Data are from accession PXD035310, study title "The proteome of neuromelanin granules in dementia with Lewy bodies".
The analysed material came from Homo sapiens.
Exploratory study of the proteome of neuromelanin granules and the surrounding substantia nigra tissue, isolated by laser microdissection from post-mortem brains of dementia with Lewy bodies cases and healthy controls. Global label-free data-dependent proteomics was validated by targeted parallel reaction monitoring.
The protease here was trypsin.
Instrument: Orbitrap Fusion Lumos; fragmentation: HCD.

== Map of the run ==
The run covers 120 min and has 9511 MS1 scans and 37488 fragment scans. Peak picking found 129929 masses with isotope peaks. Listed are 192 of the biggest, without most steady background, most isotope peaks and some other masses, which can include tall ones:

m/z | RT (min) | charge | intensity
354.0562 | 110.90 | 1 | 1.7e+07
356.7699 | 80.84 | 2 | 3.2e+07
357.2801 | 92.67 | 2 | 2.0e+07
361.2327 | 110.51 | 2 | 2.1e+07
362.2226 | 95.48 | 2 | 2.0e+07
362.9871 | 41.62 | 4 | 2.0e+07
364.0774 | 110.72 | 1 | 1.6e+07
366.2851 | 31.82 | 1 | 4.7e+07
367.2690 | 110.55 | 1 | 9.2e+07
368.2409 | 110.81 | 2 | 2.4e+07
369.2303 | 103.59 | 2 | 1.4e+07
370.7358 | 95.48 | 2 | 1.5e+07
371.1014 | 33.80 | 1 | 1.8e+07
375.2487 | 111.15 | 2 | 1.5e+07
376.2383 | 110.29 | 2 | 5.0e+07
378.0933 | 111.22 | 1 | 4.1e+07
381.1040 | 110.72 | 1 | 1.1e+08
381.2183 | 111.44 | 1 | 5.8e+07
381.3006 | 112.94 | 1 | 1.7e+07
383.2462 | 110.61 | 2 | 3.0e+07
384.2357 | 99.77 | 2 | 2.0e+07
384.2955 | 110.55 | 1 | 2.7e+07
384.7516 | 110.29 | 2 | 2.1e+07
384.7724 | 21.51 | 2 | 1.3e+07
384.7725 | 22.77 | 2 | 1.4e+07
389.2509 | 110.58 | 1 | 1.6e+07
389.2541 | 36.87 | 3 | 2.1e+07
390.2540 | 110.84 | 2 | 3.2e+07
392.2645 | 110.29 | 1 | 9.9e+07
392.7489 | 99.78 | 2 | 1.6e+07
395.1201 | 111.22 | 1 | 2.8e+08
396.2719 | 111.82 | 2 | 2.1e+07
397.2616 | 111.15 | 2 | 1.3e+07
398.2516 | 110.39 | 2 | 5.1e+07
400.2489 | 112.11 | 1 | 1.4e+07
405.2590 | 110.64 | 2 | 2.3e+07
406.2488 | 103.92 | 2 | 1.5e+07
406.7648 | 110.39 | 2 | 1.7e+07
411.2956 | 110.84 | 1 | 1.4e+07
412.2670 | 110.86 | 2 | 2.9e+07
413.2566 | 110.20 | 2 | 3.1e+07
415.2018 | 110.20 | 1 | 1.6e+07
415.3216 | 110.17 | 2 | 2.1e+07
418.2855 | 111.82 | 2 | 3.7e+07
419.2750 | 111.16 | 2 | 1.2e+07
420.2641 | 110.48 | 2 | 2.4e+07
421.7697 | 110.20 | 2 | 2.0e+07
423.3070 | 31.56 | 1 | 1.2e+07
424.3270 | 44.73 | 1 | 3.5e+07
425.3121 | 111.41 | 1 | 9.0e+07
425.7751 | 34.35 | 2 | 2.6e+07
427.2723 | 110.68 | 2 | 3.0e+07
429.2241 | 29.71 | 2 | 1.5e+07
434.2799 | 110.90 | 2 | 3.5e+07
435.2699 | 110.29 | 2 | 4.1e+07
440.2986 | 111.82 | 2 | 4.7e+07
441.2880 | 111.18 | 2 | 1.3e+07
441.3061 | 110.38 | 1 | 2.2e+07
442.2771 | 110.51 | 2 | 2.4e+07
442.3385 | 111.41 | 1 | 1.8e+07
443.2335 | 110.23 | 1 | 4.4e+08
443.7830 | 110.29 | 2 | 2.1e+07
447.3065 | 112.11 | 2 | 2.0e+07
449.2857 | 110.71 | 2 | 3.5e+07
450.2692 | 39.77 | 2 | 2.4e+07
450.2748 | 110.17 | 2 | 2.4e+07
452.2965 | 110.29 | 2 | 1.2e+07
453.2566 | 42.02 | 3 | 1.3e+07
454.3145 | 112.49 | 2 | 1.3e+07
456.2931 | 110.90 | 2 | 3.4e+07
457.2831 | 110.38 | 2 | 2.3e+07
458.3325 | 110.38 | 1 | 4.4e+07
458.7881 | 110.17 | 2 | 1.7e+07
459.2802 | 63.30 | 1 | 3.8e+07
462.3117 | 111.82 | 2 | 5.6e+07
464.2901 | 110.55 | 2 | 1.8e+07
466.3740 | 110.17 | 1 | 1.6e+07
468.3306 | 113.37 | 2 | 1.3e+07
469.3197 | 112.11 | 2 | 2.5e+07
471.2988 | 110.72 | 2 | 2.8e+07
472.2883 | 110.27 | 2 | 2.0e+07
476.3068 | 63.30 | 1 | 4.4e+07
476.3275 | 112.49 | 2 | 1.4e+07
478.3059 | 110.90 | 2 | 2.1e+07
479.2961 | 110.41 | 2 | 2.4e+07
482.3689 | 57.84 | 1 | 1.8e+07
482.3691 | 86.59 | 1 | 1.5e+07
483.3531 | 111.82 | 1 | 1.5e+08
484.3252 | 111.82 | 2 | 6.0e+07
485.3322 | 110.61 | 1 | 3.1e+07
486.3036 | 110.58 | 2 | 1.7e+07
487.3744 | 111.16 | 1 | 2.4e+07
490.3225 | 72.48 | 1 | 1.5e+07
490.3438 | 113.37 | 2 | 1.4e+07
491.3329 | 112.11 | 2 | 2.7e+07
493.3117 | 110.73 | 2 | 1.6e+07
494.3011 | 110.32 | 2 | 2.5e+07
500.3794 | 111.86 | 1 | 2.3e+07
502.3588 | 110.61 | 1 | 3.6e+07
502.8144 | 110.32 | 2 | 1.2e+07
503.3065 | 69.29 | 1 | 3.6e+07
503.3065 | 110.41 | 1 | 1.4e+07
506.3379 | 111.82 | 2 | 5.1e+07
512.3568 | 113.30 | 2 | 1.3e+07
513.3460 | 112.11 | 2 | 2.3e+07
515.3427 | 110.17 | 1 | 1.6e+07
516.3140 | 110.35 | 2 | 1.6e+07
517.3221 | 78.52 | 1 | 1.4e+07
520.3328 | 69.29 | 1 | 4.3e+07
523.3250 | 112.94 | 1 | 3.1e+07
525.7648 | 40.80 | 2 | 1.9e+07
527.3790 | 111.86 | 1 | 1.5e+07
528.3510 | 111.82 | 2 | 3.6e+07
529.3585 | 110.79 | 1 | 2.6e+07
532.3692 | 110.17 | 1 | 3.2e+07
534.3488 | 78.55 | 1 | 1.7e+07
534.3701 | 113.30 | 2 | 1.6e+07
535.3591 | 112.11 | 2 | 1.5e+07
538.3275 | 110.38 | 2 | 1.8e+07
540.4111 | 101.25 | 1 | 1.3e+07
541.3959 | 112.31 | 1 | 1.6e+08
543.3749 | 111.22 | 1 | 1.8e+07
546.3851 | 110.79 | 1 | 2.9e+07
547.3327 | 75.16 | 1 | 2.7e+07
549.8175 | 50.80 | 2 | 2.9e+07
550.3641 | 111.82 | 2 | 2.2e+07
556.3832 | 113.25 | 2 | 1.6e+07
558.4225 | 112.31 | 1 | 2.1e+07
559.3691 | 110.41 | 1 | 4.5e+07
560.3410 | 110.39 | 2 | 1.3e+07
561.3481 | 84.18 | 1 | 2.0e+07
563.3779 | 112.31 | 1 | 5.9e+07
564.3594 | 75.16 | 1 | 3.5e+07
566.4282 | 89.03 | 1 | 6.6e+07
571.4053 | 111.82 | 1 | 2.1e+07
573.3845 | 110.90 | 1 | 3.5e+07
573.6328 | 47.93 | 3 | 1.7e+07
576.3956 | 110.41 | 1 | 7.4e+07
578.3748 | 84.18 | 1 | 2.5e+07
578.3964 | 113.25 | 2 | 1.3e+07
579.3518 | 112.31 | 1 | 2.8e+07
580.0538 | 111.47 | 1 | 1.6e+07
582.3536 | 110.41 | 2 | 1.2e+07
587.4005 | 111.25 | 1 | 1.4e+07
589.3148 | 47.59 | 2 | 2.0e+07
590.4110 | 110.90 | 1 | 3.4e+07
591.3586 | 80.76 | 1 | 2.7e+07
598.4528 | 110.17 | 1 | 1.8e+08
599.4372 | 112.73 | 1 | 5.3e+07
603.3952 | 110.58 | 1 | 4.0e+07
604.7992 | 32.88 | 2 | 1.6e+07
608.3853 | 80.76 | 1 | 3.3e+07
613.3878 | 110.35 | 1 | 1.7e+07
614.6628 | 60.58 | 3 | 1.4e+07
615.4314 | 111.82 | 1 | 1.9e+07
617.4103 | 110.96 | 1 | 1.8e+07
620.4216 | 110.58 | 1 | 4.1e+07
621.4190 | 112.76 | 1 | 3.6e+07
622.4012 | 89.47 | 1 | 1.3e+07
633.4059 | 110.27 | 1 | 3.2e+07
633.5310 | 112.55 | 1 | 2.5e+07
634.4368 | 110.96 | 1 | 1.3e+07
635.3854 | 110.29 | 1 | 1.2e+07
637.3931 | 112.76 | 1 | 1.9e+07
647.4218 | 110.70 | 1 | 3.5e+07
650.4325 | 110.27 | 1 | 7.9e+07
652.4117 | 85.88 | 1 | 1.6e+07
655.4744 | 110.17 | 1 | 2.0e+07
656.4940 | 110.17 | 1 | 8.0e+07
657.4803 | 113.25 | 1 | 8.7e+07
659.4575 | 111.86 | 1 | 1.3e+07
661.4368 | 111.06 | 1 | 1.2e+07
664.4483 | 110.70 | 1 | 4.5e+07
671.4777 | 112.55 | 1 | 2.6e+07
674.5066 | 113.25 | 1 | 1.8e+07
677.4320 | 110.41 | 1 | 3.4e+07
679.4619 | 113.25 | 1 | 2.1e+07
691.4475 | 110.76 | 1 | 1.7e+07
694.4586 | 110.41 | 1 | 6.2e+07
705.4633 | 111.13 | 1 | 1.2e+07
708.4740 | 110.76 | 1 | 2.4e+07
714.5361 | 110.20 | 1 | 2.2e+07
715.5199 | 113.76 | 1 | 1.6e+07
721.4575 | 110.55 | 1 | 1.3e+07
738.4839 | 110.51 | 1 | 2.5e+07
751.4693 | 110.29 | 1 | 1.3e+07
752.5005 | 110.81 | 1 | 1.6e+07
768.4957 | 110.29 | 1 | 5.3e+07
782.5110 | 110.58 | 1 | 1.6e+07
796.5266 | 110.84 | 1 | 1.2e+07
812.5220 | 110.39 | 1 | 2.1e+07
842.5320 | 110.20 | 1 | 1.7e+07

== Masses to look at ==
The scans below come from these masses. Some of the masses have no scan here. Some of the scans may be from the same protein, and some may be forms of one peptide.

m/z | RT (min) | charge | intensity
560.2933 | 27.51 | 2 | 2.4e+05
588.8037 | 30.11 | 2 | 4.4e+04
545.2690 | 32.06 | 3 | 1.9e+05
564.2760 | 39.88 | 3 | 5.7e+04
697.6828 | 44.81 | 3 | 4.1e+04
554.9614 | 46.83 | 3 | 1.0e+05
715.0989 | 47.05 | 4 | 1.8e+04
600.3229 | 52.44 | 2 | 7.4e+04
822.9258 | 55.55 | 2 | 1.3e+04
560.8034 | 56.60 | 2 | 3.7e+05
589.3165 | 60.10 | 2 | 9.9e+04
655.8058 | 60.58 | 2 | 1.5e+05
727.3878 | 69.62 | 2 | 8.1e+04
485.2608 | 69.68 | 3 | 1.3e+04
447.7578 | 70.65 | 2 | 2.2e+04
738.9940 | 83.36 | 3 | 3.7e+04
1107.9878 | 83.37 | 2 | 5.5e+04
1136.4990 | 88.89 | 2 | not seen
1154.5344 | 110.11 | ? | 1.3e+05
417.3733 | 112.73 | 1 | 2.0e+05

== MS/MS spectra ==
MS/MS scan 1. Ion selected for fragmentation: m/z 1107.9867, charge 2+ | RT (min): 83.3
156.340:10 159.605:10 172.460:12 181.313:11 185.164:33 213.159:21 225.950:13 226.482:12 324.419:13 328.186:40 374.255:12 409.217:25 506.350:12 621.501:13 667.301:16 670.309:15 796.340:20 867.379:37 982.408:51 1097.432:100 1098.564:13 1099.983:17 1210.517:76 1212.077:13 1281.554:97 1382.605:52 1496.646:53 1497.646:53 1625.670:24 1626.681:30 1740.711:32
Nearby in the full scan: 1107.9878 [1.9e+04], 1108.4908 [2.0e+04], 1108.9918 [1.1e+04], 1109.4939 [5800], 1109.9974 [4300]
Best hit: VIDFDENTALDDAEEESFR
Estimated confidence: 99%
Peak assignments: y3 (409.217); y5 (667.301); y6 (796.340); y7 (867.379); y8 (982.408); y9 (1097.432); y10 (1210.517); y11 (1281.554); y12 (1382.605); y13 (1496.646); y15 (1740.711); b2 (213.159); b3 (328.186); a2 (185.164); y13 13C (1497.646)

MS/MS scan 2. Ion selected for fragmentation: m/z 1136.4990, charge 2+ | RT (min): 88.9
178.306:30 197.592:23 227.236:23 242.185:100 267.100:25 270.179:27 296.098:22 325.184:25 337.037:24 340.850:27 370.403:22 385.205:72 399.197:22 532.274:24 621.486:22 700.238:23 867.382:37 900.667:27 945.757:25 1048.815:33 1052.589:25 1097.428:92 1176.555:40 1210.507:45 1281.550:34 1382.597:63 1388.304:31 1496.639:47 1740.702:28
Compared with scan 1, the neutral mass is about 57.02 Da heavier. Shared peaks include that scan's y7, y9, y10, y11, y12, y13 and y15. Shifted by that mass: that scan's b2 to 270.179, b3 to 385.205.
Best hit: (cam)-VIDFDENTALDDAEEESFR
Estimated confidence: 70%
Alternative assignments: something else - 30%
Peak assignments: y7 (867.382); y9 (1097.428); y10 (1210.507); y11 (1281.550); y12 (1382.597); y13 (1496.639); y15 (1740.702); b2 (270.179); b3 (385.205); b4 (532.274); a2 (242.185)

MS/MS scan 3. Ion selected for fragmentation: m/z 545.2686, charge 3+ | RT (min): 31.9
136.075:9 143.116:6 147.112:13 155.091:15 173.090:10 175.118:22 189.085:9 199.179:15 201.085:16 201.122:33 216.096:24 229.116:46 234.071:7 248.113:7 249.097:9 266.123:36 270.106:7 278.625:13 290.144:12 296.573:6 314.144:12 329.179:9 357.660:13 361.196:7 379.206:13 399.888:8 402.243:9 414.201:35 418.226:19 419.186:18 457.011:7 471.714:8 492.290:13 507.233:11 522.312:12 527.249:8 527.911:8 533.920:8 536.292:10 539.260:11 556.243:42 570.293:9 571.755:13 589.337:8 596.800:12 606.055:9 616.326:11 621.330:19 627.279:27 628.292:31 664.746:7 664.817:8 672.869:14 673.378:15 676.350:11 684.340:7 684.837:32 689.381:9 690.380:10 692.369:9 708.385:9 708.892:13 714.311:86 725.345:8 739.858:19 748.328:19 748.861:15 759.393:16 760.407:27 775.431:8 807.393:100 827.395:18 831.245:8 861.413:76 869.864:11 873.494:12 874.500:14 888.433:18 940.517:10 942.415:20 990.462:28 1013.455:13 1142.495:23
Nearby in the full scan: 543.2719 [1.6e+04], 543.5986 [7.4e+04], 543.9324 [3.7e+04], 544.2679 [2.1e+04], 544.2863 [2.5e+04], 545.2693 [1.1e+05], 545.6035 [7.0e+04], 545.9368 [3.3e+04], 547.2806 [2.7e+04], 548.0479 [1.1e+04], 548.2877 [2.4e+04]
Best hit: HQLLEADISAHEDR
Estimated confidence: 99%
Peak assignments: y1 (175.118); y2 (290.144); y3 (419.186); y4 (556.243); y4^2 (278.625); y5 (627.279); y5^2 (314.144); y6 (714.311); y6^2 (357.660); y7 (827.395); y7^2 (414.201); y8 (942.415); y8^2 (471.714); y9 (1013.455); y9^2 (507.233); y10 (1142.495); y10^2 (571.755); y11^2 (628.292); y12^2 (684.837); y13^2 (748.861); b2 (266.123); b3 (379.206); b4 (492.290); b5 (621.330); b6 (692.369); b7 (807.393); y13-H2O^2 (739.858); b2-H2O (248.113); b2-NH3 (249.097); b3-H2O (361.196); p-H2O^3 (539.260); EA-CO internal (173.090); EA internal (201.085); IS internal (201.122); DI internal (229.116)

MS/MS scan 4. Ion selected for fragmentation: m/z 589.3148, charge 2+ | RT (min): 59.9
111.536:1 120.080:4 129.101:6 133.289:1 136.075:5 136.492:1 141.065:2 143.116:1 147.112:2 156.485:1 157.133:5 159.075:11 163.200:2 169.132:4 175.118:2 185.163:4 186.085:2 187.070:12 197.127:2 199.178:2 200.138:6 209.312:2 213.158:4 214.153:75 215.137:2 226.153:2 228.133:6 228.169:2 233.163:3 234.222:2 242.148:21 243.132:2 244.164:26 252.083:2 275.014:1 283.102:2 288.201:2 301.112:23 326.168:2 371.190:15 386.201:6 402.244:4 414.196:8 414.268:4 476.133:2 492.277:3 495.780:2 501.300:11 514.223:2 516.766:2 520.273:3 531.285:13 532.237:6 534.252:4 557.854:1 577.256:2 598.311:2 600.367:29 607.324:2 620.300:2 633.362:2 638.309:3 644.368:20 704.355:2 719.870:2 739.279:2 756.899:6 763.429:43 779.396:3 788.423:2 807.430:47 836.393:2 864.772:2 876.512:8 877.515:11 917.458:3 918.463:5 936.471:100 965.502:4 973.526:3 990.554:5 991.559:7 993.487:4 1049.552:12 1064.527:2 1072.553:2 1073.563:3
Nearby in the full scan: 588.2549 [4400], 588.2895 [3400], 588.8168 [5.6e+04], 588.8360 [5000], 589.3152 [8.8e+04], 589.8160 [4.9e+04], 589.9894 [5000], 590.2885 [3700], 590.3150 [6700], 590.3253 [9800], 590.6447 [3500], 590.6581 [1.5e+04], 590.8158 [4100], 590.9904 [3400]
Best hit: (cam)-ALEYIENLR
Estimated confidence: 85%
Alternative assignments: something else - 15%
Peak assignments: y1 (175.118); y2 (288.201); y3 (402.244); y4 (531.285); y5 (644.368); y6 (807.430); y7 (936.471); y8 (1049.552); b2 (242.148); b3 (371.190); b4 (534.252); y7-H2O (918.463); y8-NH3^2 (516.766); a2 (214.153); NL-CO internal (200.138); LE-CO internal (215.137); NL internal (228.133); LE internal (243.132); Y immonium (136.075)

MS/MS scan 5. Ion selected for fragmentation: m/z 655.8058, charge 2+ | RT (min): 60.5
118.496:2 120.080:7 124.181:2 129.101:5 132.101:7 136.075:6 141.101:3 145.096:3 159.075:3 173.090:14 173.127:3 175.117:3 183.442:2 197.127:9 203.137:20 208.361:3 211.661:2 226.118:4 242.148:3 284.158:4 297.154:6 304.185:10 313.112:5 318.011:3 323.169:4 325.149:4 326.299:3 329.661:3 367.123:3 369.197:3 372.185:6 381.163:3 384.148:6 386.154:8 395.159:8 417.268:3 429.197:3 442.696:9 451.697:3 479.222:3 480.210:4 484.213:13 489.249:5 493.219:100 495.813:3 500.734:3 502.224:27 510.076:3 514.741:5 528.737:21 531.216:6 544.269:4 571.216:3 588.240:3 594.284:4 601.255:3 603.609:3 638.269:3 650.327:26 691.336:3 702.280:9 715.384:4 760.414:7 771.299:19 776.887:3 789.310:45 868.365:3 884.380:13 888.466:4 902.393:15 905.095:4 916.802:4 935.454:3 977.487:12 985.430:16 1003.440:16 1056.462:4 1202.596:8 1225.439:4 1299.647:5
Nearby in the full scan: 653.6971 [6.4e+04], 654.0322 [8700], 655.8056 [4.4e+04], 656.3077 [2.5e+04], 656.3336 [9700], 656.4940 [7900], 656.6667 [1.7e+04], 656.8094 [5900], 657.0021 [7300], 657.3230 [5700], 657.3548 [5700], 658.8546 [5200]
Best hit: no confident match

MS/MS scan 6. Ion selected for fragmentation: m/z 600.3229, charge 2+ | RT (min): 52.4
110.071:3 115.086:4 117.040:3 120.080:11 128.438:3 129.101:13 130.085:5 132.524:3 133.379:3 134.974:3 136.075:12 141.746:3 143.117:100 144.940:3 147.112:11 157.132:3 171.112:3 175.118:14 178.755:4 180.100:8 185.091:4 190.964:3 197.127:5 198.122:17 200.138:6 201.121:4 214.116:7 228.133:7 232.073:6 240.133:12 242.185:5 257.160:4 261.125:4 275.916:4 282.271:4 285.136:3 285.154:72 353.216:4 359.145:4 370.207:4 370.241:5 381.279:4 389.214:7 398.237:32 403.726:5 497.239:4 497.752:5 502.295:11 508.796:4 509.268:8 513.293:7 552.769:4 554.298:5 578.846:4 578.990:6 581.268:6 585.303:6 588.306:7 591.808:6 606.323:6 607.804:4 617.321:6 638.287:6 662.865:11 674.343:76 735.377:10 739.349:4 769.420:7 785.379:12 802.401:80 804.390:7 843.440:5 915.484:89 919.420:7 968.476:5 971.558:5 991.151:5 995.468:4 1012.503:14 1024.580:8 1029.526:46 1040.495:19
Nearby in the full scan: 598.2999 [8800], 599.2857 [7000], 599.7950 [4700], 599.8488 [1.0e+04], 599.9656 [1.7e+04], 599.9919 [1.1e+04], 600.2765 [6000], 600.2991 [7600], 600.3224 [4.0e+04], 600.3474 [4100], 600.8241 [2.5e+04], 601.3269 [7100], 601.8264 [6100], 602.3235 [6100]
Best hit: (cam)-INLQGDIVDR
Estimated confidence: 85%
Alternative assignments: something else - 15%
Peak assignments: y1 (175.118); y3 (389.214); y4 (502.295); y5 (617.321); y6 (674.343); y7 (802.401); y8 (915.484); y9 (1029.526); b1 (171.112); b2 (285.154); b3 (398.237); y7-NH3 (785.379); y9-NH3 (1012.503); b4-NH3 (509.268); a1 (143.117); a2 (257.160); a3 (370.241); p-NH3^2 (591.808); NL-CO internal (200.138); NL internal (228.133)

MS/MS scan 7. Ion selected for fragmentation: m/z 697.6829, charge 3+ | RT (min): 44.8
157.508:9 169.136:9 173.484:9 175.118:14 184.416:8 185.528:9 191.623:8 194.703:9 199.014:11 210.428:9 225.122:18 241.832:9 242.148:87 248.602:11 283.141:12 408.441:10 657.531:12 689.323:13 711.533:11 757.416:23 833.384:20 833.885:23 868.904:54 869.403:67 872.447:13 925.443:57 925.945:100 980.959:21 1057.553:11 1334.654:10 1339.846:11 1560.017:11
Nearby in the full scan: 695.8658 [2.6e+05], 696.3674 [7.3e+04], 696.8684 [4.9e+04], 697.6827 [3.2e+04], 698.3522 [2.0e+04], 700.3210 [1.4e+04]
Best hit: LQIASDENYK(cam)DPTNLQGK
Estimated confidence: 35%
Alternative assignments: something else - 65%
Peak assignments: y7 (757.416); y8 (872.447); y9 (1057.553); y11 (1334.654); y14^2 (833.384); y15^2 (868.904); y16^2 (925.443); b2 (242.148); y17-NH3^2 (980.959); b2-NH3 (225.122); y14^2 13C (833.885); y15^2 13C (869.403); y16^2 13C (925.945)

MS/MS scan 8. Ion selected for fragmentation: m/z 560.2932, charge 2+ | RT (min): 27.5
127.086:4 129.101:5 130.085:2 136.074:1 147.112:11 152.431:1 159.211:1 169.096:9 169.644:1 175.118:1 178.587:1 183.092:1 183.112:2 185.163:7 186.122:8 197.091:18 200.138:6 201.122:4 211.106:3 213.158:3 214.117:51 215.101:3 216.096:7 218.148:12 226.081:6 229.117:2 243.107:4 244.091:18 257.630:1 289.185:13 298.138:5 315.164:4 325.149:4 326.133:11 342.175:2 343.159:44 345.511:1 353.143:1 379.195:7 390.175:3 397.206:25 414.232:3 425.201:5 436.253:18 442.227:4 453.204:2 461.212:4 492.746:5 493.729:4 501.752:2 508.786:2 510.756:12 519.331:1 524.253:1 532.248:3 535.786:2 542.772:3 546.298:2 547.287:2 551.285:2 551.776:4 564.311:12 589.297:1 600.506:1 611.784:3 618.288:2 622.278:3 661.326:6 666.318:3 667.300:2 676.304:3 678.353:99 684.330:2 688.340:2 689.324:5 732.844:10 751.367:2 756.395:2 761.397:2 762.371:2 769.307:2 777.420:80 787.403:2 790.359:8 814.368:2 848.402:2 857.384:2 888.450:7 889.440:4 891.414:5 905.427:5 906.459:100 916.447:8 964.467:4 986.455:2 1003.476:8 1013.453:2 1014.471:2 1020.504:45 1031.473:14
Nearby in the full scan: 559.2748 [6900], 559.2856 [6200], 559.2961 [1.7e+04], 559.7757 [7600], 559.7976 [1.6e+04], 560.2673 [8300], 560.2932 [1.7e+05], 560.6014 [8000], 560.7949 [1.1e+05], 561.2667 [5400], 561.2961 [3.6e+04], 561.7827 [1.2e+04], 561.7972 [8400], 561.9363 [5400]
Best hit: VNEVNQFAAK
Estimated confidence: 99%
Peak assignments: y1 (147.112); y2 (218.148); y3 (289.185); y4 (436.253); y5 (564.311); y6 (678.353); y7 (777.420); y8 (906.459); y9 (1020.504); y9^2 (510.756); b2 (214.117); b3 (343.159); b4 (442.227); b6 (684.330); y1-H2O (129.101); y1-NH3 (130.085); y2-H2O (200.138); y2-NH3 (201.122); y5-NH3 (547.287); y6-NH3 (661.326); y8-H2O (888.450); y8-NH3 (889.440); y9-NH3 (1003.476); y9-H2O^2 (501.752); b2-NH3 (197.091); b3-H2O (325.149); b3-NH3 (326.133); b4-NH3 (425.201); b6-H2O (666.318); b6-NH3 (667.300); b7-NH3 (814.368); a2 (186.122); a3 (315.164); a4 (414.232); p-H2O^2 (551.285); p-NH3^2 (551.776); EV-H2O internal (211.106); NE-CO internal (216.096); NE-H2O internal (226.081); EV internal (229.117); NQ internal (243.107); NE internal (244.091); VNQ internal (342.175); NQF internal (390.175); NQFA internal (461.212)

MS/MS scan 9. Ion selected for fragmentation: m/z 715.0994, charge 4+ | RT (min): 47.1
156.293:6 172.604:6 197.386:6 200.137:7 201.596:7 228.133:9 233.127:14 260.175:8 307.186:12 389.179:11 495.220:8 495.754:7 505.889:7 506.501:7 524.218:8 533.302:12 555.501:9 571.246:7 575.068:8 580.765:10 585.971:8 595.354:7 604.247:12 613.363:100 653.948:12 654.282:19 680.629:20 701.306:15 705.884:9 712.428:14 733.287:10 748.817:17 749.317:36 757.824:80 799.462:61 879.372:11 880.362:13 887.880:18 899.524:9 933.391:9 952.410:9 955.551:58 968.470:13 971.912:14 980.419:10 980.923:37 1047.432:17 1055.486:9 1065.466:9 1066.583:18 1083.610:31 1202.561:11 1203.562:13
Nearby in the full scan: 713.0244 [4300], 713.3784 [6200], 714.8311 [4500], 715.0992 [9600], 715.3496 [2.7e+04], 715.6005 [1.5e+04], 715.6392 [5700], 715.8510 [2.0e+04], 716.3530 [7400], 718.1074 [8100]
Best hit: QQAHKEESSPDYNPYQGVSVPLQQK
Estimated confidence: 90%
Peak assignments: y5 (613.363); y5^2 (307.186); y6 (712.428); y7 (799.462); y9 (955.551); y10 (1083.610); b13^2 (757.824); b15^2 (887.880); b17^2 (980.419); b17^3 (653.948); y10-NH3 (1066.583); y10-H2O^2 (533.302); b13-H2O^2 (748.817); b13-NH3^2 (749.317); b15-NH3^2 (879.372); b17-NH3^2 (971.912); PYQ internal (389.179); b17^3 13C (654.282)

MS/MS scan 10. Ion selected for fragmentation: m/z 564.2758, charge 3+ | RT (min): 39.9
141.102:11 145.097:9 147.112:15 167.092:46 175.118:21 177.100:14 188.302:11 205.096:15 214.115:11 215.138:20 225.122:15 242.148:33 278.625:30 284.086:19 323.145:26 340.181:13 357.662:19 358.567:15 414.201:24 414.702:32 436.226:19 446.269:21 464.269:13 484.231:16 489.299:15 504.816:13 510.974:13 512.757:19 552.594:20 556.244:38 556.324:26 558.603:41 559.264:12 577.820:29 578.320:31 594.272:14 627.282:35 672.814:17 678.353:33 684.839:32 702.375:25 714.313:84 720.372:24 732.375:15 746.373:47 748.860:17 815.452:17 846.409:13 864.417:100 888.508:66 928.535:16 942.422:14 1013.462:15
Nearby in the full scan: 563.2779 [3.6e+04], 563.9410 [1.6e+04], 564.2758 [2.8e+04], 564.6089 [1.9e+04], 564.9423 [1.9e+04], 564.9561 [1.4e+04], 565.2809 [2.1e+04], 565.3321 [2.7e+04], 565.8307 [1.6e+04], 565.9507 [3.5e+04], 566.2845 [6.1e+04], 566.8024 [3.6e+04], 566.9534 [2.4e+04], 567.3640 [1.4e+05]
Best hit: H(cam)QLLEADISAHEDR
Estimated confidence: 45%
Alternative assignments: (cam)-HQLLEADISAHEDR - 40%; something else - 15%
Too few site-determining ions to place the modification firmly.
Peak assignments, assuming the first: y1 (175.118); y4 (556.244); y4^2 (278.625); y5 (627.282); y6 (714.313); y6^2 (357.662); y7^2 (414.201); y8 (942.422); y9 (1013.462); y12^2 (684.839); y13^2 (748.860); b2 (323.145); b3 (436.226); b5 (678.353); b7 (864.417); b7-H2O (846.409); a1 (167.092); p-NH3^3 (558.603); QL internal (242.148)

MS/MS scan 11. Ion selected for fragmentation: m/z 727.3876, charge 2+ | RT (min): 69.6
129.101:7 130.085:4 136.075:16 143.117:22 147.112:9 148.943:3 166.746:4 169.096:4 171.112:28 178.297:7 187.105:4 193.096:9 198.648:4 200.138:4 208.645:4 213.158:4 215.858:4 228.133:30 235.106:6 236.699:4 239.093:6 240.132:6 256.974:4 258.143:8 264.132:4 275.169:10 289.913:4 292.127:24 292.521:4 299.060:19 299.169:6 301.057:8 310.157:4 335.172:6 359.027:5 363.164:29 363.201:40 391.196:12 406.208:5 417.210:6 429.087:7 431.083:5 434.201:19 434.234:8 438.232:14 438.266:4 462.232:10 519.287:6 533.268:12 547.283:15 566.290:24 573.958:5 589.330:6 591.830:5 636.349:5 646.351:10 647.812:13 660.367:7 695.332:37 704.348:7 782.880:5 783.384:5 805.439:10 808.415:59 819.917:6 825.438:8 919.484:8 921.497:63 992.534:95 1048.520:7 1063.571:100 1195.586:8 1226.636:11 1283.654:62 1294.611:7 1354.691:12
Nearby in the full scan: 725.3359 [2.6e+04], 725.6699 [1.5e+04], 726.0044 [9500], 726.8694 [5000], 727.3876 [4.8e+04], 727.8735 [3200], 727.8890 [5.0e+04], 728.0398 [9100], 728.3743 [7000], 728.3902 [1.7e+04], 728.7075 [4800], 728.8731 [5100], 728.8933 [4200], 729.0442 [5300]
Best hit: VAGYAALLEQYQK
Estimated confidence: 99%
Peak assignments: y1 (147.112); y2 (275.169); y3 (438.232); y4 (566.290); y5 (695.332); y6 (808.415); y7 (921.497); y8 (992.534); y9 (1063.571); y10 (1226.636); y11 (1283.654); y12 (1354.691); b2 (171.112); b3 (228.133); b4 (391.196); b5 (462.232); b6 (533.268); b7 (646.351); y1-H2O (129.101); y1-NH3 (130.085); y2-NH3 (258.143); a2 (143.117); a3 (200.138); a4 (363.201); a5 (434.234); YA internal (235.106); QY-CO internal (264.132); QY internal (292.127); AGYA internal (363.164); Y immonium (136.075)

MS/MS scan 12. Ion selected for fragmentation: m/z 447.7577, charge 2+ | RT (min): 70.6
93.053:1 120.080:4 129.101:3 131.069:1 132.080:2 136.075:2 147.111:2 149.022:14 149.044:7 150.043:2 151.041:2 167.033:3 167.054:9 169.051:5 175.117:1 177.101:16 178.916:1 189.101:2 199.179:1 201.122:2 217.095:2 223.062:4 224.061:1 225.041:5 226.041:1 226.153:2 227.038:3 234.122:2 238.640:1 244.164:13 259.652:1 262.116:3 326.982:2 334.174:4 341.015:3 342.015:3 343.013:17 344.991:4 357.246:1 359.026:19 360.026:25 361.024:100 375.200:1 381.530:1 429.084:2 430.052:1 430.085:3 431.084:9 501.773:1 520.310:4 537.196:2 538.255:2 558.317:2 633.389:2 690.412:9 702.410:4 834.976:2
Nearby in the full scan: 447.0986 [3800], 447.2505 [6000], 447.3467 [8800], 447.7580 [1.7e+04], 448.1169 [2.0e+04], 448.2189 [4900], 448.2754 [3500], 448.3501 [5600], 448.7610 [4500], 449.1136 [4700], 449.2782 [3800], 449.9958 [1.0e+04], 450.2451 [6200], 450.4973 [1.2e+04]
Best hit: (cam)-FGLYLPK
Estimated confidence: 75%
Alternative assignments: something else - 25%
Peak assignments: y1 (147.111); y2 (244.164); y3 (357.246); y4 (520.310); y5 (633.389); y6 (690.412); b2 (262.116); b3 (375.200); y1-H2O (129.101); y2-H2O (226.153); a1 (177.101); a2 (234.122); F immonium (120.080); Y immonium (136.075)

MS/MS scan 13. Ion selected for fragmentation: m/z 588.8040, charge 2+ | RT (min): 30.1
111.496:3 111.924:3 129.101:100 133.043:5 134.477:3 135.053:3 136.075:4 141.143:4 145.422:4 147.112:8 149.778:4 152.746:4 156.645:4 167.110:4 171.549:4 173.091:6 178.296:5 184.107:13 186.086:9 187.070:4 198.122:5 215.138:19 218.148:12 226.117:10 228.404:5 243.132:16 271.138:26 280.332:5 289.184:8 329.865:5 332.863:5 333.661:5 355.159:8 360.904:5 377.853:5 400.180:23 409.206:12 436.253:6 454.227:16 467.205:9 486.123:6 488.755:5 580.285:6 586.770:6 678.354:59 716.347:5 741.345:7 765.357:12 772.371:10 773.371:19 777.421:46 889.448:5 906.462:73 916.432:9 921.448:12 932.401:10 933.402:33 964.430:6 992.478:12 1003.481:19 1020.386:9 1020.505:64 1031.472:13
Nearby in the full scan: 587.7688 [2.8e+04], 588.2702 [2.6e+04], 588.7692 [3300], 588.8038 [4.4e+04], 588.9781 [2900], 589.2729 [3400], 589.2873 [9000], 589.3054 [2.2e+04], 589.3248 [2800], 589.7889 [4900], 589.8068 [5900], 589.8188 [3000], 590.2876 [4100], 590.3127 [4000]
Relative to scan 8, the neutral mass is about 57.02 Da heavier. Recurring here: scan 8's y1, y2, y3, y4, y6, y7, y8 and y9. Moved by the same mass: that scan's b2 to 271.138, b3 to 400.180, b6 to 741.345.
Best hit: (cam)-VNEVNQFAAK
Estimated confidence: 85%
Alternative assignments: something else - 15%
Peak assignments: y1 (147.112); y2 (218.148); y3 (289.184); y4 (436.253); y6 (678.354); y7 (777.421); y8 (906.462); y9 (1020.505); b2 (271.138); b3 (400.180); b6 (741.345); y9-NH3 (1003.481); a1 (129.101); p-NH3^2 (580.285)

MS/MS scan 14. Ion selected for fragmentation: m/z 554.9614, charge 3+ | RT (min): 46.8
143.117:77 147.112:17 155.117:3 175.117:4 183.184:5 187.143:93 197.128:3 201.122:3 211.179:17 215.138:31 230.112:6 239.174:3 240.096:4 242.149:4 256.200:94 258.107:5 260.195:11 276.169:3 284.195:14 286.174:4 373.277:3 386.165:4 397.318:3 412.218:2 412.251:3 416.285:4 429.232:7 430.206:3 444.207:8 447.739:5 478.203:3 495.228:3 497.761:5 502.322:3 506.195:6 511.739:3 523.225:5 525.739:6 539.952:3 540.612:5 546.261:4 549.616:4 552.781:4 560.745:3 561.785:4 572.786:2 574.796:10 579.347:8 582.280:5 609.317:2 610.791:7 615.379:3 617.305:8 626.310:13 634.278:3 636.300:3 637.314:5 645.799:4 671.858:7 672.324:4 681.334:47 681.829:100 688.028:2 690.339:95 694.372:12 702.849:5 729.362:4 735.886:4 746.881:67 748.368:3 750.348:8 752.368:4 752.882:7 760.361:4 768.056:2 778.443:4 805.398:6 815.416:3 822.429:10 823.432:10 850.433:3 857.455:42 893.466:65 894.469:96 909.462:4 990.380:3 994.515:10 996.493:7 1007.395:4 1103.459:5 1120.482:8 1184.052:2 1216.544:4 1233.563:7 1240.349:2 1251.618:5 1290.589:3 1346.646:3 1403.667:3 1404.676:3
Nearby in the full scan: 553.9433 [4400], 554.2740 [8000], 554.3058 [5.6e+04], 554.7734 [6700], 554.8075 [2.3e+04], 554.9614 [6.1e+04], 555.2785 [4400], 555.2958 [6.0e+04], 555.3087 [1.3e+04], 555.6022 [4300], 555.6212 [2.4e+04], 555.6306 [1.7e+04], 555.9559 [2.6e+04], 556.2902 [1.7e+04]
Best hit: (cam)-LIQEQHPEEELIK
Estimated confidence: 80%
Alternative assignments: something else - 20%
Peak assignments: y1 (147.112); y2 (260.195); y3 (373.277); y3^2 (187.143); y4 (502.322); y7 (857.455); y7^2 (429.232); y8 (994.515); y8^2 (497.761); y9^2 (561.785); y10 (1251.618); y10^2 (626.310); y11^2 (690.339); y12^2 (746.881); b2 (284.195); b3 (412.251); b10 (1290.589); b10^2 (645.799); b11 (1403.667); y9-H2O^2 (552.781); y10-H2O^2 (617.305); y11-H2O^2 (681.334); y11-NH3^2 (681.829); a1 (143.117); a2 (256.200); QE-CO internal (230.112); QE-H2O internal (240.096); IQ internal (242.149); QE internal (258.107); QEQ internal (386.165); QEQH internal (523.225); b11 13C (1404.676)

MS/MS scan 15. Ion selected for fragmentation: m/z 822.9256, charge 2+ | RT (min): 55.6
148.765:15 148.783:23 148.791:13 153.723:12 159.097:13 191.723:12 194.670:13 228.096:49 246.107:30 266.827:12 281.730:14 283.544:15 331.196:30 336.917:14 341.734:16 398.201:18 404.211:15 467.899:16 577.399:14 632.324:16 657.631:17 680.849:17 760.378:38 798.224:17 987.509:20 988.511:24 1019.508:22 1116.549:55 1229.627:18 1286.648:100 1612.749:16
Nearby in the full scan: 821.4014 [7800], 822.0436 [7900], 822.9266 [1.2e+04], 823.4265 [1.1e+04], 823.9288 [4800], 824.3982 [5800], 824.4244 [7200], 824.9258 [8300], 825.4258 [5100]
Best hit: SSAIGIENIQEVQEK
Estimated confidence: 99%
Peak assignments: y3 (404.211); y5 (632.324); y6 (760.378); y8 (987.509); y9 (1116.549); y10 (1229.627); y11 (1286.648); b3 (246.107); b3-H2O (228.096); b5-H2O (398.201); y8 13C (988.511)

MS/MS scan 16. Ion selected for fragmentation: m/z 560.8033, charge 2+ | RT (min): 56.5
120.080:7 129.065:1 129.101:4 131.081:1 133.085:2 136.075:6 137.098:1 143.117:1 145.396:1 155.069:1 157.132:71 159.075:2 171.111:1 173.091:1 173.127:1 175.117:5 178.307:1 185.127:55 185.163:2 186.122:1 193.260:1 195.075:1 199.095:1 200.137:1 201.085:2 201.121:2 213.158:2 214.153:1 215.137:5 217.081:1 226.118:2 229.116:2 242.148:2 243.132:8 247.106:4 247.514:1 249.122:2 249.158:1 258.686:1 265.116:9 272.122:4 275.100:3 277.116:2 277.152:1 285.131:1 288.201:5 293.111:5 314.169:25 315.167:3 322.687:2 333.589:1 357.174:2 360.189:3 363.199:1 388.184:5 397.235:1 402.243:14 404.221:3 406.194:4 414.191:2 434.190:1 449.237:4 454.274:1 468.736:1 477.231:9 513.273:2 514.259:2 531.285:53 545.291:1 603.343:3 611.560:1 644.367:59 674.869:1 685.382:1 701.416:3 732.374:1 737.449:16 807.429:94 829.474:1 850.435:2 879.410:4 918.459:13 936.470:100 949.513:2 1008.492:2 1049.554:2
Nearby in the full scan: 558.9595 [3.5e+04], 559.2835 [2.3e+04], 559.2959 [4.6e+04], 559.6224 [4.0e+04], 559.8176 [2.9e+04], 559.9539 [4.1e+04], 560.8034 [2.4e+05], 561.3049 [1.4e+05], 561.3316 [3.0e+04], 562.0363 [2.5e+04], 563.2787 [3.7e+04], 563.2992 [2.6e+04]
Compared with scan 4, this peptide measures about 57.02 Da lighter. The peaks in common include that scan's y1, y2, y3, y4, y5, y6, y7 and y8. Shifted by that mass: scan 4's b2 to 185.127, b3 to 314.169, b4 to 477.231.
Best hit: ALEYIENLR
Estimated confidence: 99%
Peak assignments: y1 (175.117); y2 (288.201); y3 (402.243); y4 (531.285); y5 (644.367); y5^2 (322.687); y6 (807.429); y6^2 (404.221); y7 (936.470); y7^2 (468.736); y8 (1049.554); b2 (185.127); b3 (314.169); b4 (477.231); y4-H2O (513.273); y4-NH3 (514.259); y7-H2O (918.459); a2 (157.132); a4 (449.237); LE-CO internal (215.137); LE internal (243.132); YI-CO internal (249.158); EY-CO internal (265.116); EY-H2O internal (275.100); YI internal (277.152); EY internal (293.111); IEN internal (357.174); LEY-H2O internal (388.184); LEY internal (406.194); Y immonium (136.075)

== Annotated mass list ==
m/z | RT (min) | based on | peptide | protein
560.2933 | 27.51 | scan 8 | VNEVNQFAAK | SPTAN1
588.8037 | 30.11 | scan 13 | (cam)-VNEVNQFAAK | SPTAN1
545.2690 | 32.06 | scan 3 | HQLLEADISAHEDR | SPTAN1
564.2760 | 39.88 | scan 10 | H(cam)QLLEADISAHEDR (site uncertain) | SPTAN1
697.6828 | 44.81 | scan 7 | LQIASDENYK(cam)DPTNLQGK (only a guess) | SPTAN1, if the peptide is right
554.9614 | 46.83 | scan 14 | (cam)-LIQEQHPEEELIK (uncertain) | SPTAN1, if the peptide is right
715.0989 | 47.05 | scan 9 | QQAHKEESSPDYNPYQGVSVPLQQK | SCG2
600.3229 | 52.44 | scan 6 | (cam)-INLQGDIVDR | ADD1
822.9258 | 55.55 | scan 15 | SSAIGIENIQEVQEK | RAP1GAP
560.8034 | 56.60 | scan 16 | ALEYIENLR | SCG2
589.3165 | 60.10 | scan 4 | (cam)-ALEYIENLR | SCG2
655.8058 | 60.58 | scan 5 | unassigned | -
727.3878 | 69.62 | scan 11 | VAGYAALLEQYQK | NAPA
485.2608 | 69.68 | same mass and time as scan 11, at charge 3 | VAGYAALLEQYQK | NAPA
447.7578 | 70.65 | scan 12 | (cam)-FGLYLPK (uncertain) | SLC25A12, if the peptide is right
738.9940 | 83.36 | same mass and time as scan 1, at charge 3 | VIDFDENTALDDAEEESFR | RCN2
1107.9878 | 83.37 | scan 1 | VIDFDENTALDDAEEESFR | RCN2
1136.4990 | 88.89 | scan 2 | (cam)-VIDFDENTALDDAEEESFR (uncertain) | RCN2, if the peptide is right
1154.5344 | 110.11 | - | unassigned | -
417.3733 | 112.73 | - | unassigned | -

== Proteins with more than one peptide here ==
- Scans 3, 8, 10 and 13: 2 peptides of Spectrin alpha chain, non-erythrocytic 1 (SPTAN1, Q13813). These scans cover residues 205-214 and 1700-1713 of its 2472 residues. Scans 7 and 14 may belong here too.
- Scans 4, 9 and 16: 2 peptides of Secretogranin-2 (SCG2, P13521). These scans cover residues 58-91 of its 617 residues.